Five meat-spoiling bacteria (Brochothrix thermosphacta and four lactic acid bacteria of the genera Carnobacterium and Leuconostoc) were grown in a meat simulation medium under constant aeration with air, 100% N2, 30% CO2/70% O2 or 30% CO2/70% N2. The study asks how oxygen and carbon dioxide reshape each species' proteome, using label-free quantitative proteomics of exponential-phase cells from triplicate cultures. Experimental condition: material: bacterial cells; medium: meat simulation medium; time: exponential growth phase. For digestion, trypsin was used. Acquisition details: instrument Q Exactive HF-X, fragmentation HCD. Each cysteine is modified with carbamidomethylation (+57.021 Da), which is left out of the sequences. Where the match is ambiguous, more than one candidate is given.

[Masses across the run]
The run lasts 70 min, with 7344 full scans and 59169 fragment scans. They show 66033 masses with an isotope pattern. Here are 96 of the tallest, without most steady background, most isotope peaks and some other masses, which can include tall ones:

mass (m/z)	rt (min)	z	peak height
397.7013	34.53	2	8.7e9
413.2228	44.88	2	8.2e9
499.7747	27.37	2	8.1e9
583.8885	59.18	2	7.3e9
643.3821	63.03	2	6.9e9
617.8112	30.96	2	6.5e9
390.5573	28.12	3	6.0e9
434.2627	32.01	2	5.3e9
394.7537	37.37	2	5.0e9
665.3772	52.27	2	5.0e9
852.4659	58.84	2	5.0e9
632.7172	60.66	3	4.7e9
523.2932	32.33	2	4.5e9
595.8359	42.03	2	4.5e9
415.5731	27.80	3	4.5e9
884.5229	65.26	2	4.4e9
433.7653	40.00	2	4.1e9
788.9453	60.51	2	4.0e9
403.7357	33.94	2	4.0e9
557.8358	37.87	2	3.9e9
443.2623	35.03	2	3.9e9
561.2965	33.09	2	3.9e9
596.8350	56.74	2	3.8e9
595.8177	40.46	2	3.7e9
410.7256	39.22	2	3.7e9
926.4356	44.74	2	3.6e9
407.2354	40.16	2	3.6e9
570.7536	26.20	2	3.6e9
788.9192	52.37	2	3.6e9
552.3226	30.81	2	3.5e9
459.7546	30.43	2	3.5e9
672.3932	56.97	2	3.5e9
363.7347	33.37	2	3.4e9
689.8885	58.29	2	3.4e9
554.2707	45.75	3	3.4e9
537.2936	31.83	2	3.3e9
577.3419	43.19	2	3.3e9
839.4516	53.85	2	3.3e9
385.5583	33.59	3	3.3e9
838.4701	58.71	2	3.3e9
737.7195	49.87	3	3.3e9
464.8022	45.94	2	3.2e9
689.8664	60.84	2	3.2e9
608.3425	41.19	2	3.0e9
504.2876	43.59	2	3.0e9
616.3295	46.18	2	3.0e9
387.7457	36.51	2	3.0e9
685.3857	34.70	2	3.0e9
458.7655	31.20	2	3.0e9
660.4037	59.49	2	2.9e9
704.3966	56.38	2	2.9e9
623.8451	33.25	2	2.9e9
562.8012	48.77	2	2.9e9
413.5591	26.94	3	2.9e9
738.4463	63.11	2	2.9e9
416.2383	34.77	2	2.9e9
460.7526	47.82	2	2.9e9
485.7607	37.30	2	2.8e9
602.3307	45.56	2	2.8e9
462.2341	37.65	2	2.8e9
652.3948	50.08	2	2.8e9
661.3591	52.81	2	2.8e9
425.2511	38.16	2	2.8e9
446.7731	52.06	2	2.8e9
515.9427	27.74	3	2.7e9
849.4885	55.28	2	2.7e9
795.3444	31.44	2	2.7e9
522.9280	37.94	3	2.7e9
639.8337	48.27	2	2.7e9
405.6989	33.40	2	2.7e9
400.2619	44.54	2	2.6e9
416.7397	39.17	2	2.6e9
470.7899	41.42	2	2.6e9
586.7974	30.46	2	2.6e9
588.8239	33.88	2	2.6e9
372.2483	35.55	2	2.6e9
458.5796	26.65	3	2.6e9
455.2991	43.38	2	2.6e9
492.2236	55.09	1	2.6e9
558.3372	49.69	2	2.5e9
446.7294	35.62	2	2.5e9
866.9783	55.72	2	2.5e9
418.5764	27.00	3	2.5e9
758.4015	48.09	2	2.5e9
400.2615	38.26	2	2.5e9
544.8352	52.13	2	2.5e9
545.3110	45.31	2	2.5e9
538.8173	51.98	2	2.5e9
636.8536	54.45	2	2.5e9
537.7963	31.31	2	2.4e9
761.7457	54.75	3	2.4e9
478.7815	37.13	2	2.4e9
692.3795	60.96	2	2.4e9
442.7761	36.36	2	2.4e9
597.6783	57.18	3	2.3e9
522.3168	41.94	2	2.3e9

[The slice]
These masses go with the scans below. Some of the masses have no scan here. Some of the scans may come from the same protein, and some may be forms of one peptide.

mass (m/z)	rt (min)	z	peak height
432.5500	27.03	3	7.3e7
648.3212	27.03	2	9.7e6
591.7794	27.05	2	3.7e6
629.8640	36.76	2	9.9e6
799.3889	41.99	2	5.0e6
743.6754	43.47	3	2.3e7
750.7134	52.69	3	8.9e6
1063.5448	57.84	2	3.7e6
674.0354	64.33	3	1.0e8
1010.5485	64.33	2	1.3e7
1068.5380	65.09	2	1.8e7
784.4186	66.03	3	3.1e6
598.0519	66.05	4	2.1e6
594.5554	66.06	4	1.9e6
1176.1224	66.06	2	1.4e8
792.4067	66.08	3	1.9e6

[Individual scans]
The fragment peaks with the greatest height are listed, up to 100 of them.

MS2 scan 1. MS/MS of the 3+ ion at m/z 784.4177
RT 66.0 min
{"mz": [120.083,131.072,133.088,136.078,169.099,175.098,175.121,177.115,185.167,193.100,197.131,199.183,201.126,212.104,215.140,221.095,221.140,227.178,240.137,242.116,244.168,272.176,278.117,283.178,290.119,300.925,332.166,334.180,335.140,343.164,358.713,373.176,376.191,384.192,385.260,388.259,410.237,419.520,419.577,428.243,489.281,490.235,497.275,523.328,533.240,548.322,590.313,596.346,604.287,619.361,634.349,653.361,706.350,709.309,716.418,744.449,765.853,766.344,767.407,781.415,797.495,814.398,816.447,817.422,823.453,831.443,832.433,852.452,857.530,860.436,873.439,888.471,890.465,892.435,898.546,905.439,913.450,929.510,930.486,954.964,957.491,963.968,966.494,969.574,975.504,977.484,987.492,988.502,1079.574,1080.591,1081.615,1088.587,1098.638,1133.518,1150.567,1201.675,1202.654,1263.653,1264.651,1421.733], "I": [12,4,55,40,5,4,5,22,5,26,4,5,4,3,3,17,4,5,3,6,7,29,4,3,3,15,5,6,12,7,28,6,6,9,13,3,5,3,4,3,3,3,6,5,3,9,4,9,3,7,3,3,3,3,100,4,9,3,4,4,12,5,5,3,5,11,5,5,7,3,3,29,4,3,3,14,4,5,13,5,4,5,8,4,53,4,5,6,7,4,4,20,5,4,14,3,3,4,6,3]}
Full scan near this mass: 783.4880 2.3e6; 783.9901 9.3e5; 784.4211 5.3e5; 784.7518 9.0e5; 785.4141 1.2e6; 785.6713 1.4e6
Top candidate: GYNPTGQIVGYLLSGDPAYIPR [firm, 99%]
Interpreted peaks:
136.078	immonium Y
169.099	int PA
175.121	y1
193.100	a2
199.183	int LL-CO
201.126	int LS
212.104	int NP
221.095	b2
227.178	int LL
272.176	y2
278.117	int YN
332.166	int PAY
334.180	int GYL
335.140	b3
358.713	y6^2+
373.176	int LSGD
384.192	int PTGQ
385.260	y3
497.275	int PTGQI
533.240	b5
548.322	y4
596.346	int PTGQIV
619.361	y5
716.418	y6
831.443	y7
888.471	y8
913.450	b9-NH3
930.486	b9
957.491	y9-H2O
975.504	y9
987.492	b10
1088.587	y10
1150.567	b11
1201.675	y11
1263.653	b12
1264.651	b12 13C

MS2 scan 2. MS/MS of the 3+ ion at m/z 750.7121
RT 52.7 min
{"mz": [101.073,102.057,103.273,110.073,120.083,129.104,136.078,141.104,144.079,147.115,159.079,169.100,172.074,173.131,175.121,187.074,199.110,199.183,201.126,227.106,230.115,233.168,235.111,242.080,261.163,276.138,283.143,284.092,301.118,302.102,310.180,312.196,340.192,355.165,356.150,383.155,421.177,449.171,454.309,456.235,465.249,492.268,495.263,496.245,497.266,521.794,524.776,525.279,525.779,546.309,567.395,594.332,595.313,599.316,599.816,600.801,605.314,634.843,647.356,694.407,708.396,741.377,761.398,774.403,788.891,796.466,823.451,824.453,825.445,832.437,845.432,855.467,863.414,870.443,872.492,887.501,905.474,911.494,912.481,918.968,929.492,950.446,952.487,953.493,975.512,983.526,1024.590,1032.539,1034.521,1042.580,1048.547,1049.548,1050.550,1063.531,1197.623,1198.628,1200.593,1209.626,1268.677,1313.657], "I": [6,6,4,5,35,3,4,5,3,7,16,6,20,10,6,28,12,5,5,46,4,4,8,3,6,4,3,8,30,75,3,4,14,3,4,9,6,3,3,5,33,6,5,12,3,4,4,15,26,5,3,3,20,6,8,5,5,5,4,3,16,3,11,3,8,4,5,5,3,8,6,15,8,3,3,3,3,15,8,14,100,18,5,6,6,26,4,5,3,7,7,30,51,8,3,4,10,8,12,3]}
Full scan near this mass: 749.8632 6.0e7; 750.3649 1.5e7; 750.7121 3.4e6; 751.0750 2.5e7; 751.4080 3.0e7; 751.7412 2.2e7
Top candidate: NGEIFLYNVHISPYEQGNR [firm, 99%]
Interpreted peaks:
101.073	immonium Q
102.057	immonium E
110.073	immonium H
120.083	immonium F
136.078	immonium Y
144.079	a2
172.074	b2
175.121	y1
284.092	b3-NH3
301.118	b3
456.235	y4-H2O
600.801	y10^2+
788.891	y13^2+
845.432	y14^2+
863.414	y7
918.968	y15^2+
950.446	y8
975.512	y16^2+
1032.539	b9-H2O
1050.550	b9
1063.531	y9
1200.593	y10
Probably mixed in: MNHIVLFQPEIPANTGNISR (3+, m/z 751.08): b3 383.155, y5 546.309, b5 595.313, y6 647.356, b6 708.396, y7 761.398, y8 832.437, b7 855.467, y9 929.492, b8 983.526, y10 1042.580, b10 1209.626, y12 1268.677

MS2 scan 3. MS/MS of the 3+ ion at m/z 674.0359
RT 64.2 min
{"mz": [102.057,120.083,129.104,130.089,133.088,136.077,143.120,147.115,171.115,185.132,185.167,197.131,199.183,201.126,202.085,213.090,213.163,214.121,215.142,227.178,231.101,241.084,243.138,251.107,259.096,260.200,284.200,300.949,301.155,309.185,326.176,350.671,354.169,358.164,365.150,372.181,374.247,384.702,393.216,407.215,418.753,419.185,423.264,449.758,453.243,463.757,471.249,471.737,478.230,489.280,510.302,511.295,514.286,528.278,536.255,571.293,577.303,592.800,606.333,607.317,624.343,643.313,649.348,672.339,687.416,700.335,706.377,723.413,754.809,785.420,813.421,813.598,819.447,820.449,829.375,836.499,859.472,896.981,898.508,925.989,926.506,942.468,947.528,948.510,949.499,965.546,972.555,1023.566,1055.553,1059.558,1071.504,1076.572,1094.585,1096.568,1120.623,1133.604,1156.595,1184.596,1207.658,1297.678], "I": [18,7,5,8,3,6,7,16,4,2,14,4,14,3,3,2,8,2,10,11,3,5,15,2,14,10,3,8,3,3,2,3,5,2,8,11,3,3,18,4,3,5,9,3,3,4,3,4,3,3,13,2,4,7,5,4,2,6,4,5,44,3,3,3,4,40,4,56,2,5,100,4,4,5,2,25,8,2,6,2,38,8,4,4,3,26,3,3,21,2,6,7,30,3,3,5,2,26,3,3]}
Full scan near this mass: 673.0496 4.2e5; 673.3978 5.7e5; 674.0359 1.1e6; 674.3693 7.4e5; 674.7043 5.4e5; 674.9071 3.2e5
Top candidate: GLERDEIIEELVNSYLK [firm, 99%]
Interpreted peaks:
102.057	immonium E
129.104	y1-H2O
130.089	y1-NH3
136.077	immonium Y
143.120	a2
147.115	y1
171.115	b2
185.167	int LV-CO
199.183	int II-CO
202.085	int NS
213.163	int LV
214.121	int VN
215.142	int LE-CO
227.178	int II
231.101	int EE-CO
241.084	int EE-H2O
243.138	int LE
251.107	int SY
259.096	int EE
260.200	y2
301.155	int VNS
350.671	b6^2+
354.169	int IEE-H2O
358.164	int DEI
365.150	int NSY
372.181	int IEE
407.215	b7^2+
418.753	y7^2+
423.264	y3
463.757	b8^2+
471.249	int DEII
510.302	y4
528.278	b9^2+
571.293	b5
592.800	b10^2+
606.333	y5-H2O
607.317	y5-NH3
624.343	y5
649.348	b11^2+
672.339	a6
700.335	b6
723.413	y6
785.420	a7
813.421	b7
836.499	y7
898.508	a8
926.506	b8
947.528	y8-H2O
948.510	y8-NH3
965.546	y8
1055.553	b9
1076.572	y9-H2O
1094.585	y9
1156.595	a10
1184.596	b10
1297.678	b11

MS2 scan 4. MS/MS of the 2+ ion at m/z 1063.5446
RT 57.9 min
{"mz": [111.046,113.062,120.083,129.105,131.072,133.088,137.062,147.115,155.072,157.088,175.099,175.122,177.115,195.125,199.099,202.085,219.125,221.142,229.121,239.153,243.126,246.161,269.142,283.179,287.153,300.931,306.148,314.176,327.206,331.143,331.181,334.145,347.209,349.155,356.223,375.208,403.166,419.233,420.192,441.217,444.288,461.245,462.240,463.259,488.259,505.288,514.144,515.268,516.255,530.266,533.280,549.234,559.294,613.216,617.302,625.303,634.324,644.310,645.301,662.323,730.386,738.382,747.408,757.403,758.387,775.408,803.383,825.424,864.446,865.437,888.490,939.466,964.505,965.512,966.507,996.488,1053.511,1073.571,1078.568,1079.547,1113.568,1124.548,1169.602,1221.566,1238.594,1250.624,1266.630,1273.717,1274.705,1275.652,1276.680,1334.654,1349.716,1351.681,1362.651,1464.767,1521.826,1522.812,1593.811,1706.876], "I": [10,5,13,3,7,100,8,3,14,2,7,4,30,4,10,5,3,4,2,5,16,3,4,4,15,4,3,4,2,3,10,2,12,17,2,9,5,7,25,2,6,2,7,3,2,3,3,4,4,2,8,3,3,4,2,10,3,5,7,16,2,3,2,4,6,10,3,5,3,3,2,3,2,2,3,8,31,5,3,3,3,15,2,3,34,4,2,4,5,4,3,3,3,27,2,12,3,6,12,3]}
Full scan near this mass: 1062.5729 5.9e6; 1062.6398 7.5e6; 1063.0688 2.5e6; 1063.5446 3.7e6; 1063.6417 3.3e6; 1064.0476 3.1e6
Top candidate: NSFAIEIINAGGNSIYDTAR [firm, 99%]
Interpreted peaks:
120.083	immonium F
175.122	y1
202.085	b2
246.161	y2
306.148	int SFA
314.176	int AIE
331.143	b3-H2O
347.209	y3
349.155	b3
356.223	int IEI
403.166	b4-NH3
419.233	int SFAI
420.192	b4
461.245	int FAIE
462.240	y4
515.268	b5-H2O
516.255	b5-NH3
533.280	b5
625.303	y5
634.324	a6
644.310	b6-H2O
645.301	b6-NH3
662.323	b6
738.382	y6
757.403	b7-H2O
758.387	b7-NH3
775.408	b7
825.424	y7
888.490	b8
939.466	y8
996.488	y9
1053.511	y10
1073.571	b10
1113.568	b11-NH3
1124.548	y11
1169.602	b12-H2O
1221.566	y12-NH3
1238.594	y12
1334.654	y13-NH3
1351.681	y13
1464.767	y14
1593.811	y15

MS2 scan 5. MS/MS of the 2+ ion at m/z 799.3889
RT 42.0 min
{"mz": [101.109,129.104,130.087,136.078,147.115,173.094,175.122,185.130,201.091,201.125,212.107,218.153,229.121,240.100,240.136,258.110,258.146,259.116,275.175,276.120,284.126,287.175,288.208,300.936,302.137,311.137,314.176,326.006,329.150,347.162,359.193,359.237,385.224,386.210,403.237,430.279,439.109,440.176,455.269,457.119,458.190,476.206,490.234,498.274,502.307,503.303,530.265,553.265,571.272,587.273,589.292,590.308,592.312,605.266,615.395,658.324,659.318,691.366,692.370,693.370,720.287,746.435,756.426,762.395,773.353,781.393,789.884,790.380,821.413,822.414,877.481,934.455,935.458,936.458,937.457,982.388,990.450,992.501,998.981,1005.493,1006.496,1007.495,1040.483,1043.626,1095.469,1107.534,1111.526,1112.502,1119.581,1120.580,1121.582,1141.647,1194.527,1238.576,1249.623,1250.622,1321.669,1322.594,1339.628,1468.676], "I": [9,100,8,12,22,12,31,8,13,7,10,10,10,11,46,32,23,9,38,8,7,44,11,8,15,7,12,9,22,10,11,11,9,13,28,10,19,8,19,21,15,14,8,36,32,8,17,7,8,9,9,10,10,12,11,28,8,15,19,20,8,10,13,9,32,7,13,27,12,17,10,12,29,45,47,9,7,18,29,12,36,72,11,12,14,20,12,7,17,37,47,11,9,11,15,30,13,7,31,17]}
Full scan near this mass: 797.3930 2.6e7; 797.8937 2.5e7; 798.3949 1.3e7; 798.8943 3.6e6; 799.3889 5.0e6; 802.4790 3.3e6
Top candidate: unknown

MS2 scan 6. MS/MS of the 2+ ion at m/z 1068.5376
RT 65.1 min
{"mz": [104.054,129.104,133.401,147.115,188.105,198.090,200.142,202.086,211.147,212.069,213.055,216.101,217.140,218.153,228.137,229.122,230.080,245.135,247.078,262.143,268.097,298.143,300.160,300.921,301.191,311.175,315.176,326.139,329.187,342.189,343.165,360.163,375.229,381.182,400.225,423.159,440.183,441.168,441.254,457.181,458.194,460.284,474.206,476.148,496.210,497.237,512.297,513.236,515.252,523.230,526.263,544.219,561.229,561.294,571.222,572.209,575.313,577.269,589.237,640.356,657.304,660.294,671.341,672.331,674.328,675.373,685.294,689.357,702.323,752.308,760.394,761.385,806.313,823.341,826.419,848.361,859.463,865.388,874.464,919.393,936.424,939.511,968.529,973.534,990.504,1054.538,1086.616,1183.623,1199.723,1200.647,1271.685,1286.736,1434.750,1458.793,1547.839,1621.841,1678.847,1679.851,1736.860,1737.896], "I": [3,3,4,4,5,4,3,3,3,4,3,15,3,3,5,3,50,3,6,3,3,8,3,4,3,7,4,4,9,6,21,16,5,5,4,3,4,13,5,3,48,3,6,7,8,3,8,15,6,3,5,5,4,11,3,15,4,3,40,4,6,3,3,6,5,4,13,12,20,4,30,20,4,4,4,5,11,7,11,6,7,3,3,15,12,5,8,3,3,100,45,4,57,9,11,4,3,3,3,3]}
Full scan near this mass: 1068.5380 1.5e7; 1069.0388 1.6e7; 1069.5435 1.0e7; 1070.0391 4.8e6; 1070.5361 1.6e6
Top candidate: DNIDMIYAPIMVAQGELDK [firm, 98%]
Interpreted peaks:
104.054	immonium M
129.104	y1-H2O
147.115	y1
200.142	int NI-CO
202.086	a2
211.147	int PI
212.069	b2-H2O
213.055	b2-NH3
217.140	int MI-CO
228.137	int NI
229.122	int ID
230.080	b2
245.135	int MI
247.078	int DM
262.143	y2
300.160	int GEL
326.139	b3-NH3
342.189	int PIM
343.165	b3
360.163	int IDM
375.229	y3
440.183	b4-H2O
441.168	b4-NH3
458.194	b4
474.206	int NIDM
512.297	int PIMVA
523.230	int DMIY
561.294	y5
571.222	b5-H2O
572.209	b5-NH3
589.237	b5
640.356	int PIMVAQ
671.341	y6-H2O
672.331	y6-NH3
674.328	a6
685.294	b6-NH3
689.357	y6
702.323	b6
760.394	y7
848.361	b7-NH3
859.463	y8
865.388	b7
919.393	b8-NH3
936.424	b8
990.504	y9
1183.623	y11-NH3
1200.647	y11
1271.685	y12
1434.750	y13
1547.839	y14
Probably mixed in: NTLADYGDSLIVIADDEIAK (2+, m/z 1068.55): b2 216.101, y2 218.153, b3 329.187, b4 400.225, y4 460.284, b5 515.252, y5 575.313, y8 874.464, y9 973.534, y10 1086.616, y12 1286.736, y14 1458.793

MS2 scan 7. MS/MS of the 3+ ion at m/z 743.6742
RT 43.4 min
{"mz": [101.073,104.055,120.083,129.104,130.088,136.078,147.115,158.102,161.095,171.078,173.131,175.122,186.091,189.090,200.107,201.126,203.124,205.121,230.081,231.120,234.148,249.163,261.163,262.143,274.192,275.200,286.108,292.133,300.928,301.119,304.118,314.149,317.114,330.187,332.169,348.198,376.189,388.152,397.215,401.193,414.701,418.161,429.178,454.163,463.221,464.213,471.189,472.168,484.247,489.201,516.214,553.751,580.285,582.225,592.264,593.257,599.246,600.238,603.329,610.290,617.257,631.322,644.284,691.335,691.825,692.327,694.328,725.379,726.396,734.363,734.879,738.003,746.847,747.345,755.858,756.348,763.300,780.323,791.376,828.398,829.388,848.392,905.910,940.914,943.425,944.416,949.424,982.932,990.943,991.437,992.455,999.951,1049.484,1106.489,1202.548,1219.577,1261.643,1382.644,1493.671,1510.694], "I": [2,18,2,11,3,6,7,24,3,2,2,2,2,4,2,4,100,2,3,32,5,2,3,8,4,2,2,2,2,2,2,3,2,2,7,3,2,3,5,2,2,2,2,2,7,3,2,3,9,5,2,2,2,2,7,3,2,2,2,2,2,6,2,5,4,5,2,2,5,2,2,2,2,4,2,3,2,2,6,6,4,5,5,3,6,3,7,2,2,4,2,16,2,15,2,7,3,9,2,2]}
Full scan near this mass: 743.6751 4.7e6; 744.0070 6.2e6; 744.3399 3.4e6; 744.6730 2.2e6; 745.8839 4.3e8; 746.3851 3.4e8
Top candidate: MVTSDNAQYIYDHVESNDK [firm, 99%]
Interpreted peaks:
101.073	immonium Q
104.055	immonium M
129.104	y1-H2O
130.088	y1-NH3
136.078	immonium Y
147.115	y1
161.095	int TS-CO
171.078	int TS-H2O
173.131	int VT-CO
186.091	int NA
189.090	int TS
200.107	int AQ
201.126	int VT
203.124	a2
230.081	int DN
231.120	b2
262.143	y2
286.108	int TSD-H2O
292.133	int QY
301.119	int DNA
304.118	int TSD
314.149	int NAQ
317.114	int SDN
332.169	b3
376.189	y3
388.152	int SDNA
401.193	b4-H2O
414.701	y7^2+
418.161	int TSDN
429.178	int DNAQ
463.221	y4
516.214	b5-H2O
553.751	y9^2+
592.264	y5
610.290	y10^2+
691.335	y6
691.825	y11^2+
692.327	y11^2+ 13C
738.003	precursor-NH3^3+
746.847	y12-H2O^2+
747.345	y12-NH3^2+
755.858	y12^2+
791.376	y13^2+
828.398	y7
848.392	y14^2+
905.910	y15^2+
940.914	y16-NH3^2+
943.425	y8
949.424	y16^2+
990.943	y17-H2O^2+
991.437	y17-NH3^2+
999.951	y17^2+
1049.484	y18^2+
1106.489	y9
1202.548	y10-NH3
1219.577	y10
1382.644	y11
1493.671	y12-NH3
1510.694	y12

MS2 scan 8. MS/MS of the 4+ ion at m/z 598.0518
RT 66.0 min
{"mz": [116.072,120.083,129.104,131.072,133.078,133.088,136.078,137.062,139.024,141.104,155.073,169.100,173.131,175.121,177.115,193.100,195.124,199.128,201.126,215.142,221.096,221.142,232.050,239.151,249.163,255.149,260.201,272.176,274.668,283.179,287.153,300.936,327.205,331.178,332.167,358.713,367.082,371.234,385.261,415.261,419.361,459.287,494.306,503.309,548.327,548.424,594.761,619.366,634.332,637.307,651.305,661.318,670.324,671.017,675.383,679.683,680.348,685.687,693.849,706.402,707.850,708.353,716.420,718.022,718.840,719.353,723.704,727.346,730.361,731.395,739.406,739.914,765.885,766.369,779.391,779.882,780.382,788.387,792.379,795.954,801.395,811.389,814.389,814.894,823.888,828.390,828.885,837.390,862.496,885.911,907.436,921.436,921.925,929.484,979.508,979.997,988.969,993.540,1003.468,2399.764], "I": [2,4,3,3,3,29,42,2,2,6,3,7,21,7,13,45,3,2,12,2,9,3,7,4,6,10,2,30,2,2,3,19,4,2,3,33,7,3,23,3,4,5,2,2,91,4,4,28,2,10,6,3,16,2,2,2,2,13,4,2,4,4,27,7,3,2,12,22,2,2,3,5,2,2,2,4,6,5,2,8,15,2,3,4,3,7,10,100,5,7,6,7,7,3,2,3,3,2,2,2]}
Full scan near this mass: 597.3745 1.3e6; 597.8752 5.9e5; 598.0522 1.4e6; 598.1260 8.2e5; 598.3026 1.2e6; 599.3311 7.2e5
Top candidate: GYNPTGQIVGYLLSGDPAYIPR + a calcium ion in place of two protons (+37.947 Da) (site open) [tentative, 40%]; alternatively another sequence or form [tentative, 60%]
Interpreted peaks:
136.078	immonium Y
175.121	y1
193.100	a2
221.096	b2
255.149	y2-NH3
272.176	y2
274.668	y4^2+
332.167	int PAY
358.713	y6^2+
371.234	int LLSG
385.261	y3
548.327	y4
619.366	y5
716.420	y6
730.361	y13^2+
814.389	b8-NH3
979.508	y18^2+

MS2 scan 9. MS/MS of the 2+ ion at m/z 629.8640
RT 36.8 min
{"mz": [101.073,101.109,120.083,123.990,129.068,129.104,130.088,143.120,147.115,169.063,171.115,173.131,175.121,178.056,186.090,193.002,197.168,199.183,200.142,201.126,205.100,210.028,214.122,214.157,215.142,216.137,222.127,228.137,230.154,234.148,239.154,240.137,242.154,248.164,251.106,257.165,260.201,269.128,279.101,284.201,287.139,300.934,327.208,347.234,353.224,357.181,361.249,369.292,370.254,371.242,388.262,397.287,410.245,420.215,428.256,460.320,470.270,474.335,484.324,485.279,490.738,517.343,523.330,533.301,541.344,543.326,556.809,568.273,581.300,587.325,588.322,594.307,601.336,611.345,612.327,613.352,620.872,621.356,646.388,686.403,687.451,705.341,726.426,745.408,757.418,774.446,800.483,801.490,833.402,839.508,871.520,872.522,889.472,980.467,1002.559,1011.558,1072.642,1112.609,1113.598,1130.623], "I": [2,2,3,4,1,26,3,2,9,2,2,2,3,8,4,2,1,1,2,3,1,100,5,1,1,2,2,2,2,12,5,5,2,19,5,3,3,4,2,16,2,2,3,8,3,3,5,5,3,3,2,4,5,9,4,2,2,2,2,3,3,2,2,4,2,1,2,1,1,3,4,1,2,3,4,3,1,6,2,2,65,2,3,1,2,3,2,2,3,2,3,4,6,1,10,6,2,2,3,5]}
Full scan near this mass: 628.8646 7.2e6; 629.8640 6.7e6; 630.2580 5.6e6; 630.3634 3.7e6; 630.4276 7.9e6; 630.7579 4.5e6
Top candidate: KQIDQLIGDTK [firm, 99%]
Interpreted peaks:
101.073	immonium Q
101.109	a1
129.104	y1-H2O
130.088	y1-NH3
147.115	y1
230.154	y2-H2O
239.154	b2-H2O
240.137	b2-NH3
248.164	y2
257.165	b2
284.201	int LIG
353.224	b3-NH3
357.181	int QID
370.254	b3
420.215	y4
470.270	int IDQL
485.279	b4
533.301	y5
556.809	b10^2+
646.388	y6
726.426	b6
757.418	y7-NH3
774.446	y7
839.508	b7
889.472	y8
1002.559	y9
1011.558	b9
1112.609	b10
1113.598	y10-NH3
1130.623	y10

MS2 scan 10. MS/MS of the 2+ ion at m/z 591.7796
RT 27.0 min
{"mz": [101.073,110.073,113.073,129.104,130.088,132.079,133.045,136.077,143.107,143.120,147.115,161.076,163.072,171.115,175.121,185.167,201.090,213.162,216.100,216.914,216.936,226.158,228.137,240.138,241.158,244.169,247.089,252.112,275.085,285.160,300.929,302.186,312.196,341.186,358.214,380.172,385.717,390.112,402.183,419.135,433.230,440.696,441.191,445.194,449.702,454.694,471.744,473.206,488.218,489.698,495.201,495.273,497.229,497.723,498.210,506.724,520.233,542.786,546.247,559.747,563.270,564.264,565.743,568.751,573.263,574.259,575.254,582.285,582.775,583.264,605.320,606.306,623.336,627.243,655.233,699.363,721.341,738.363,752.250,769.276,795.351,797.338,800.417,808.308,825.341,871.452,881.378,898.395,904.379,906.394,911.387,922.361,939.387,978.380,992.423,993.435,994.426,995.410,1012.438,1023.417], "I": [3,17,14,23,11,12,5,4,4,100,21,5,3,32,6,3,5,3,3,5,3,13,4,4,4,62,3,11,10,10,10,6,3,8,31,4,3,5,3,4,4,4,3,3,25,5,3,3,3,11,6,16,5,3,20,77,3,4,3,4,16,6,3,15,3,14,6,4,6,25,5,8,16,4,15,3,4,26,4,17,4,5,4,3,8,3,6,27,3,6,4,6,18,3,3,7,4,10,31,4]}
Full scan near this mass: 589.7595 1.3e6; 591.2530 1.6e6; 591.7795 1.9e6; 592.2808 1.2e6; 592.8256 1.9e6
Top candidate: GLNCDQHNPK [firm, 99%]
Interpreted peaks:
101.073	immonium Q
110.073	immonium H
129.104	y1-H2O
130.088	y1-NH3
133.045	immonium C(cam)
143.120	a2
147.115	y1
171.115	b2
226.158	y2-H2O
228.137	int LN
244.169	y2
247.089	int NC-CO
252.112	int HN
275.085	int NC
285.160	b3
341.186	y3-NH3
358.214	y3
380.172	int QHN
390.112	int NCD
440.696	y7-H2O^2+
441.191	y7-NH3^2+
445.194	b4
449.702	y7^2+
495.201	int DQHN
495.273	y4
497.723	y8-H2O^2+
498.210	y8-NH3^2+
506.724	y8^2+
563.270	y9^2+
582.775	precursor-H2O^2+
583.264	precursor-NH3^2+
606.306	y5-NH3
623.336	y5
721.341	y6-NH3
738.363	y6
808.308	b7-NH3
825.341	b7
881.378	y7-NH3
898.395	y7
911.387	a8
922.361	b8-NH3
939.387	b8
994.426	y8-H2O
995.410	y8-NH3
1012.438	y8

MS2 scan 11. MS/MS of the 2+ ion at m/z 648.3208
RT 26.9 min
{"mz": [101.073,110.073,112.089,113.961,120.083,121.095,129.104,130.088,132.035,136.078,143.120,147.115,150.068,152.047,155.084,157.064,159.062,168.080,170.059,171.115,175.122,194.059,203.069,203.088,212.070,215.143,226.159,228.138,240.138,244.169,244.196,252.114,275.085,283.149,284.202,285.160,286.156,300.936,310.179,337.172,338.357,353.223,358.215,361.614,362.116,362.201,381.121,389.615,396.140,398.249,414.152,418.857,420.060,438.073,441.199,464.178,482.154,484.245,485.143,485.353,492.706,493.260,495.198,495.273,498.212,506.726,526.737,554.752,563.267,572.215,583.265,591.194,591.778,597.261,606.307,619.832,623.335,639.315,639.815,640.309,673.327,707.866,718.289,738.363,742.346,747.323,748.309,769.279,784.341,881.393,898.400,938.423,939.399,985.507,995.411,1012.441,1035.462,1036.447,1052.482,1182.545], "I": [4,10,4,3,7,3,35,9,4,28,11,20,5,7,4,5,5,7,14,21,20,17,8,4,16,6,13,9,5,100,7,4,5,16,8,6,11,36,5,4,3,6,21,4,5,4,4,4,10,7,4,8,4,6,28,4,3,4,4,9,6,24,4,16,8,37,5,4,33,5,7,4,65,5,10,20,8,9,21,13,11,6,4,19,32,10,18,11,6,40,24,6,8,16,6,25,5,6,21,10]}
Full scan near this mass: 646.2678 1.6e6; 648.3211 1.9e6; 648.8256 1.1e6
Against scan 10, this peptide measures about 113.08 Da heavier. The two peak together, so the shorter may have broken off the longer in the ion source. The peaks in common include scan 10's y3, y4, y5, y6, y7, y8, y8^2+ and y9^2+. Shifted by that mass: that scan's b2 to 284.202 (b3 here), b3 to 398.249 (b4 here), b7 to 938.423 (b8 here), b8 to 1052.482 (b9 here).
Top candidate: IGLNCDQHNPK [firm, 99%]
Interpreted peaks:
101.073	immonium Q
110.073	immonium H
129.104	y1-H2O
130.088	y1-NH3
143.120	a2
147.115	y1
171.115	b2
226.159	y2-H2O
228.138	int LN
244.169	y2
252.114	int HN
275.085	int NC
284.202	b3
285.160	int GLN
358.215	y3
398.249	b4
495.198	int DQHN
495.273	y4
498.212	y8-NH3^2+
506.726	y8^2+
526.737	b9^2+
554.752	y9-NH3^2+
563.267	y9^2+
583.265	y10-NH3^2+
591.778	y10^2+
606.307	y5-NH3
623.335	y5
639.315	precursor-H2O^2+
639.815	precursor-NH3^2+
738.363	y6
784.341	b7-NH3
898.400	y7
938.423	b8
995.411	y8-NH3
1012.441	y8
1052.482	b9
1182.545	y10

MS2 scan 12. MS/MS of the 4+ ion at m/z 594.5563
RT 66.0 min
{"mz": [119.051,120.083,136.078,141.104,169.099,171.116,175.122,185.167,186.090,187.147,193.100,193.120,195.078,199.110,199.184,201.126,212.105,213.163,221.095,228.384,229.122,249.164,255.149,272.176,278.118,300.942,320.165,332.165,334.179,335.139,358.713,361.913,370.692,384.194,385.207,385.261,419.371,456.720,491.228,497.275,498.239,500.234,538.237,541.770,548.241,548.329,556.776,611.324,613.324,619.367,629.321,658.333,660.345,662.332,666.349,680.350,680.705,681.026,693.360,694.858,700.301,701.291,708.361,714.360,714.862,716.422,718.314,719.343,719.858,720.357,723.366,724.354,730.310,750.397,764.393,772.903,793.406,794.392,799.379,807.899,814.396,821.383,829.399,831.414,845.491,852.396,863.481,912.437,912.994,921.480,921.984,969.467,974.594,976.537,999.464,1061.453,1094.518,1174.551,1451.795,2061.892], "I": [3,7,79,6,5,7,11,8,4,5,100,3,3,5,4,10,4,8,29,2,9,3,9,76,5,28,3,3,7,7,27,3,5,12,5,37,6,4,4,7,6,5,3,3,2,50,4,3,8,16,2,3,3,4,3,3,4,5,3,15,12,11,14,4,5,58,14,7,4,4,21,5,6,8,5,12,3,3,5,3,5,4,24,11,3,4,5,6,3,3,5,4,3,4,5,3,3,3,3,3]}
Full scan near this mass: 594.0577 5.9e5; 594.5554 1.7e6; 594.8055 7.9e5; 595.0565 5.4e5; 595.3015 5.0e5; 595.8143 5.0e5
Compared with scan 1, this peptide measures about 23.96 Da heavier. The peaks in common include scan 1's b3, y1, y2, y3, y4, y5, y6 and y6^2+. Moved by the same mass: that scan's y8 to 912.437, y9 to 999.464.
Top candidate: GYNPTGQIVGYLLSGDPAYIPR with an aluminium ion in place of three protons (+23.958 Da) (unlocalised) [good, 90%]
Interpreted peaks:
136.078	immonium Y
141.104	int PA-CO
169.099	int PA
171.116	int PT-CO
175.122	y1
185.167	int IV-CO
186.090	int GQ
193.100	a2
199.110	int PT
201.126	int LS
212.105	int NP
213.163	int IV
221.095	b2
255.149	y2-NH3
272.176	y2
278.118	int YN
320.165	int VGY
332.165	int PAY
334.179	int GYL
335.139	b3
358.713	y6^2+
384.194	int PTGQ
385.261	y3
456.720	y8^2+
491.228	y9-H2O^2+
500.234	y9^2+
548.329	y4
556.776	y10^2+
613.324	y11^2+
619.367	y5
694.858	y12^2+
701.291	b7-NH3
714.360	y13-H2O^2+
714.862	y13-NH3^2+
716.422	y6
723.366	y13^2+
764.393	y14-NH3^2+
772.903	y14^2+
814.396	b8-NH3
831.414	b8
912.437	y8
921.984	y17^2+
999.464	y9

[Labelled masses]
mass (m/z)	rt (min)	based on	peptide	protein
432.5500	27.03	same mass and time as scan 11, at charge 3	IGLNCDQHNPK	Acetyltransferase (A0A1D2K5U5)
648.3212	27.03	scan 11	IGLNCDQHNPK	Acetyltransferase (A0A1D2K5U5)
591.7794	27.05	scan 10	GLNCDQHNPK	Acetyltransferase (A0A1D2K5U5)
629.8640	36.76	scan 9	KQIDQLIGDTK	smpB
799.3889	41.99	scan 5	unknown	-
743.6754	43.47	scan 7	MVTSDNAQYIYDHVESNDK	Carboxylesterase (A0A1D2LWU7)
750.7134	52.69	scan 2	NGEIFLYNVHISPYEQGNR	smpB
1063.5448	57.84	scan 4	NSFAIEIINAGGNSIYDTAR	Uncharacterized protein (A0A1D2L3V5)
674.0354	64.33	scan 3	GLERDEIIEELVNSYLK	yrzL
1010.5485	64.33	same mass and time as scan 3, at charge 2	GLERDEIIEELVNSYLK	yrzL
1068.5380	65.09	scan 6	DNIDMIYAPIMVAQGELDK	Carboxylesterase (A0A1D2LWU7)
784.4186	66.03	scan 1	GYNPTGQIVGYLLSGDPAYIPR	yrzL
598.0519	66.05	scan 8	GYNPTGQIVGYLLSGDPAYIPR, carrying a calcium ion in place of two protons (+37.947 Da) at an undetermined site (only a guess)	yrzL, if the peptide is right
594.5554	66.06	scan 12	GYNPTGQIVGYLLSGDPAYIPR with an aluminium ion in place of three protons (+23.958 Da); the site is not settled	yrzL
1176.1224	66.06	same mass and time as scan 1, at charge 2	GYNPTGQIVGYLLSGDPAYIPR	yrzL
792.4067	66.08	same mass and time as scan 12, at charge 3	GYNPTGQIVGYLLSGDPAYIPR plus an aluminium ion in place of three protons (+23.958 Da), site not determined	yrzL

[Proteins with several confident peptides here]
- Scans 1, 3 and 12: 2 peptides of UPF0297 protein BTBSAS_110044 (yrzL, A0A2X0QDE3). These scans cover residues 37-58 and 68-84 of its 90 residues. Scan 8 may belong here too.
- Scans 2 and 9: 2 peptides of SsrA-binding protein (smpB, A0A1D2LX10). These scans cover residues 55-73 and 89-99 of its 155 residues.
- Scans 6 and 7: 2 peptides of Carboxylesterase (CNY62_07980, A0A1D2LWU7). These scans cover residues 175-212 of its 248 residues.
- Scans 10 and 11: 2 peptides of Acetyltransferase (BTBSAS_190029, A0A1D2K5U5). These scans cover residues 148-158 of its 194 residues.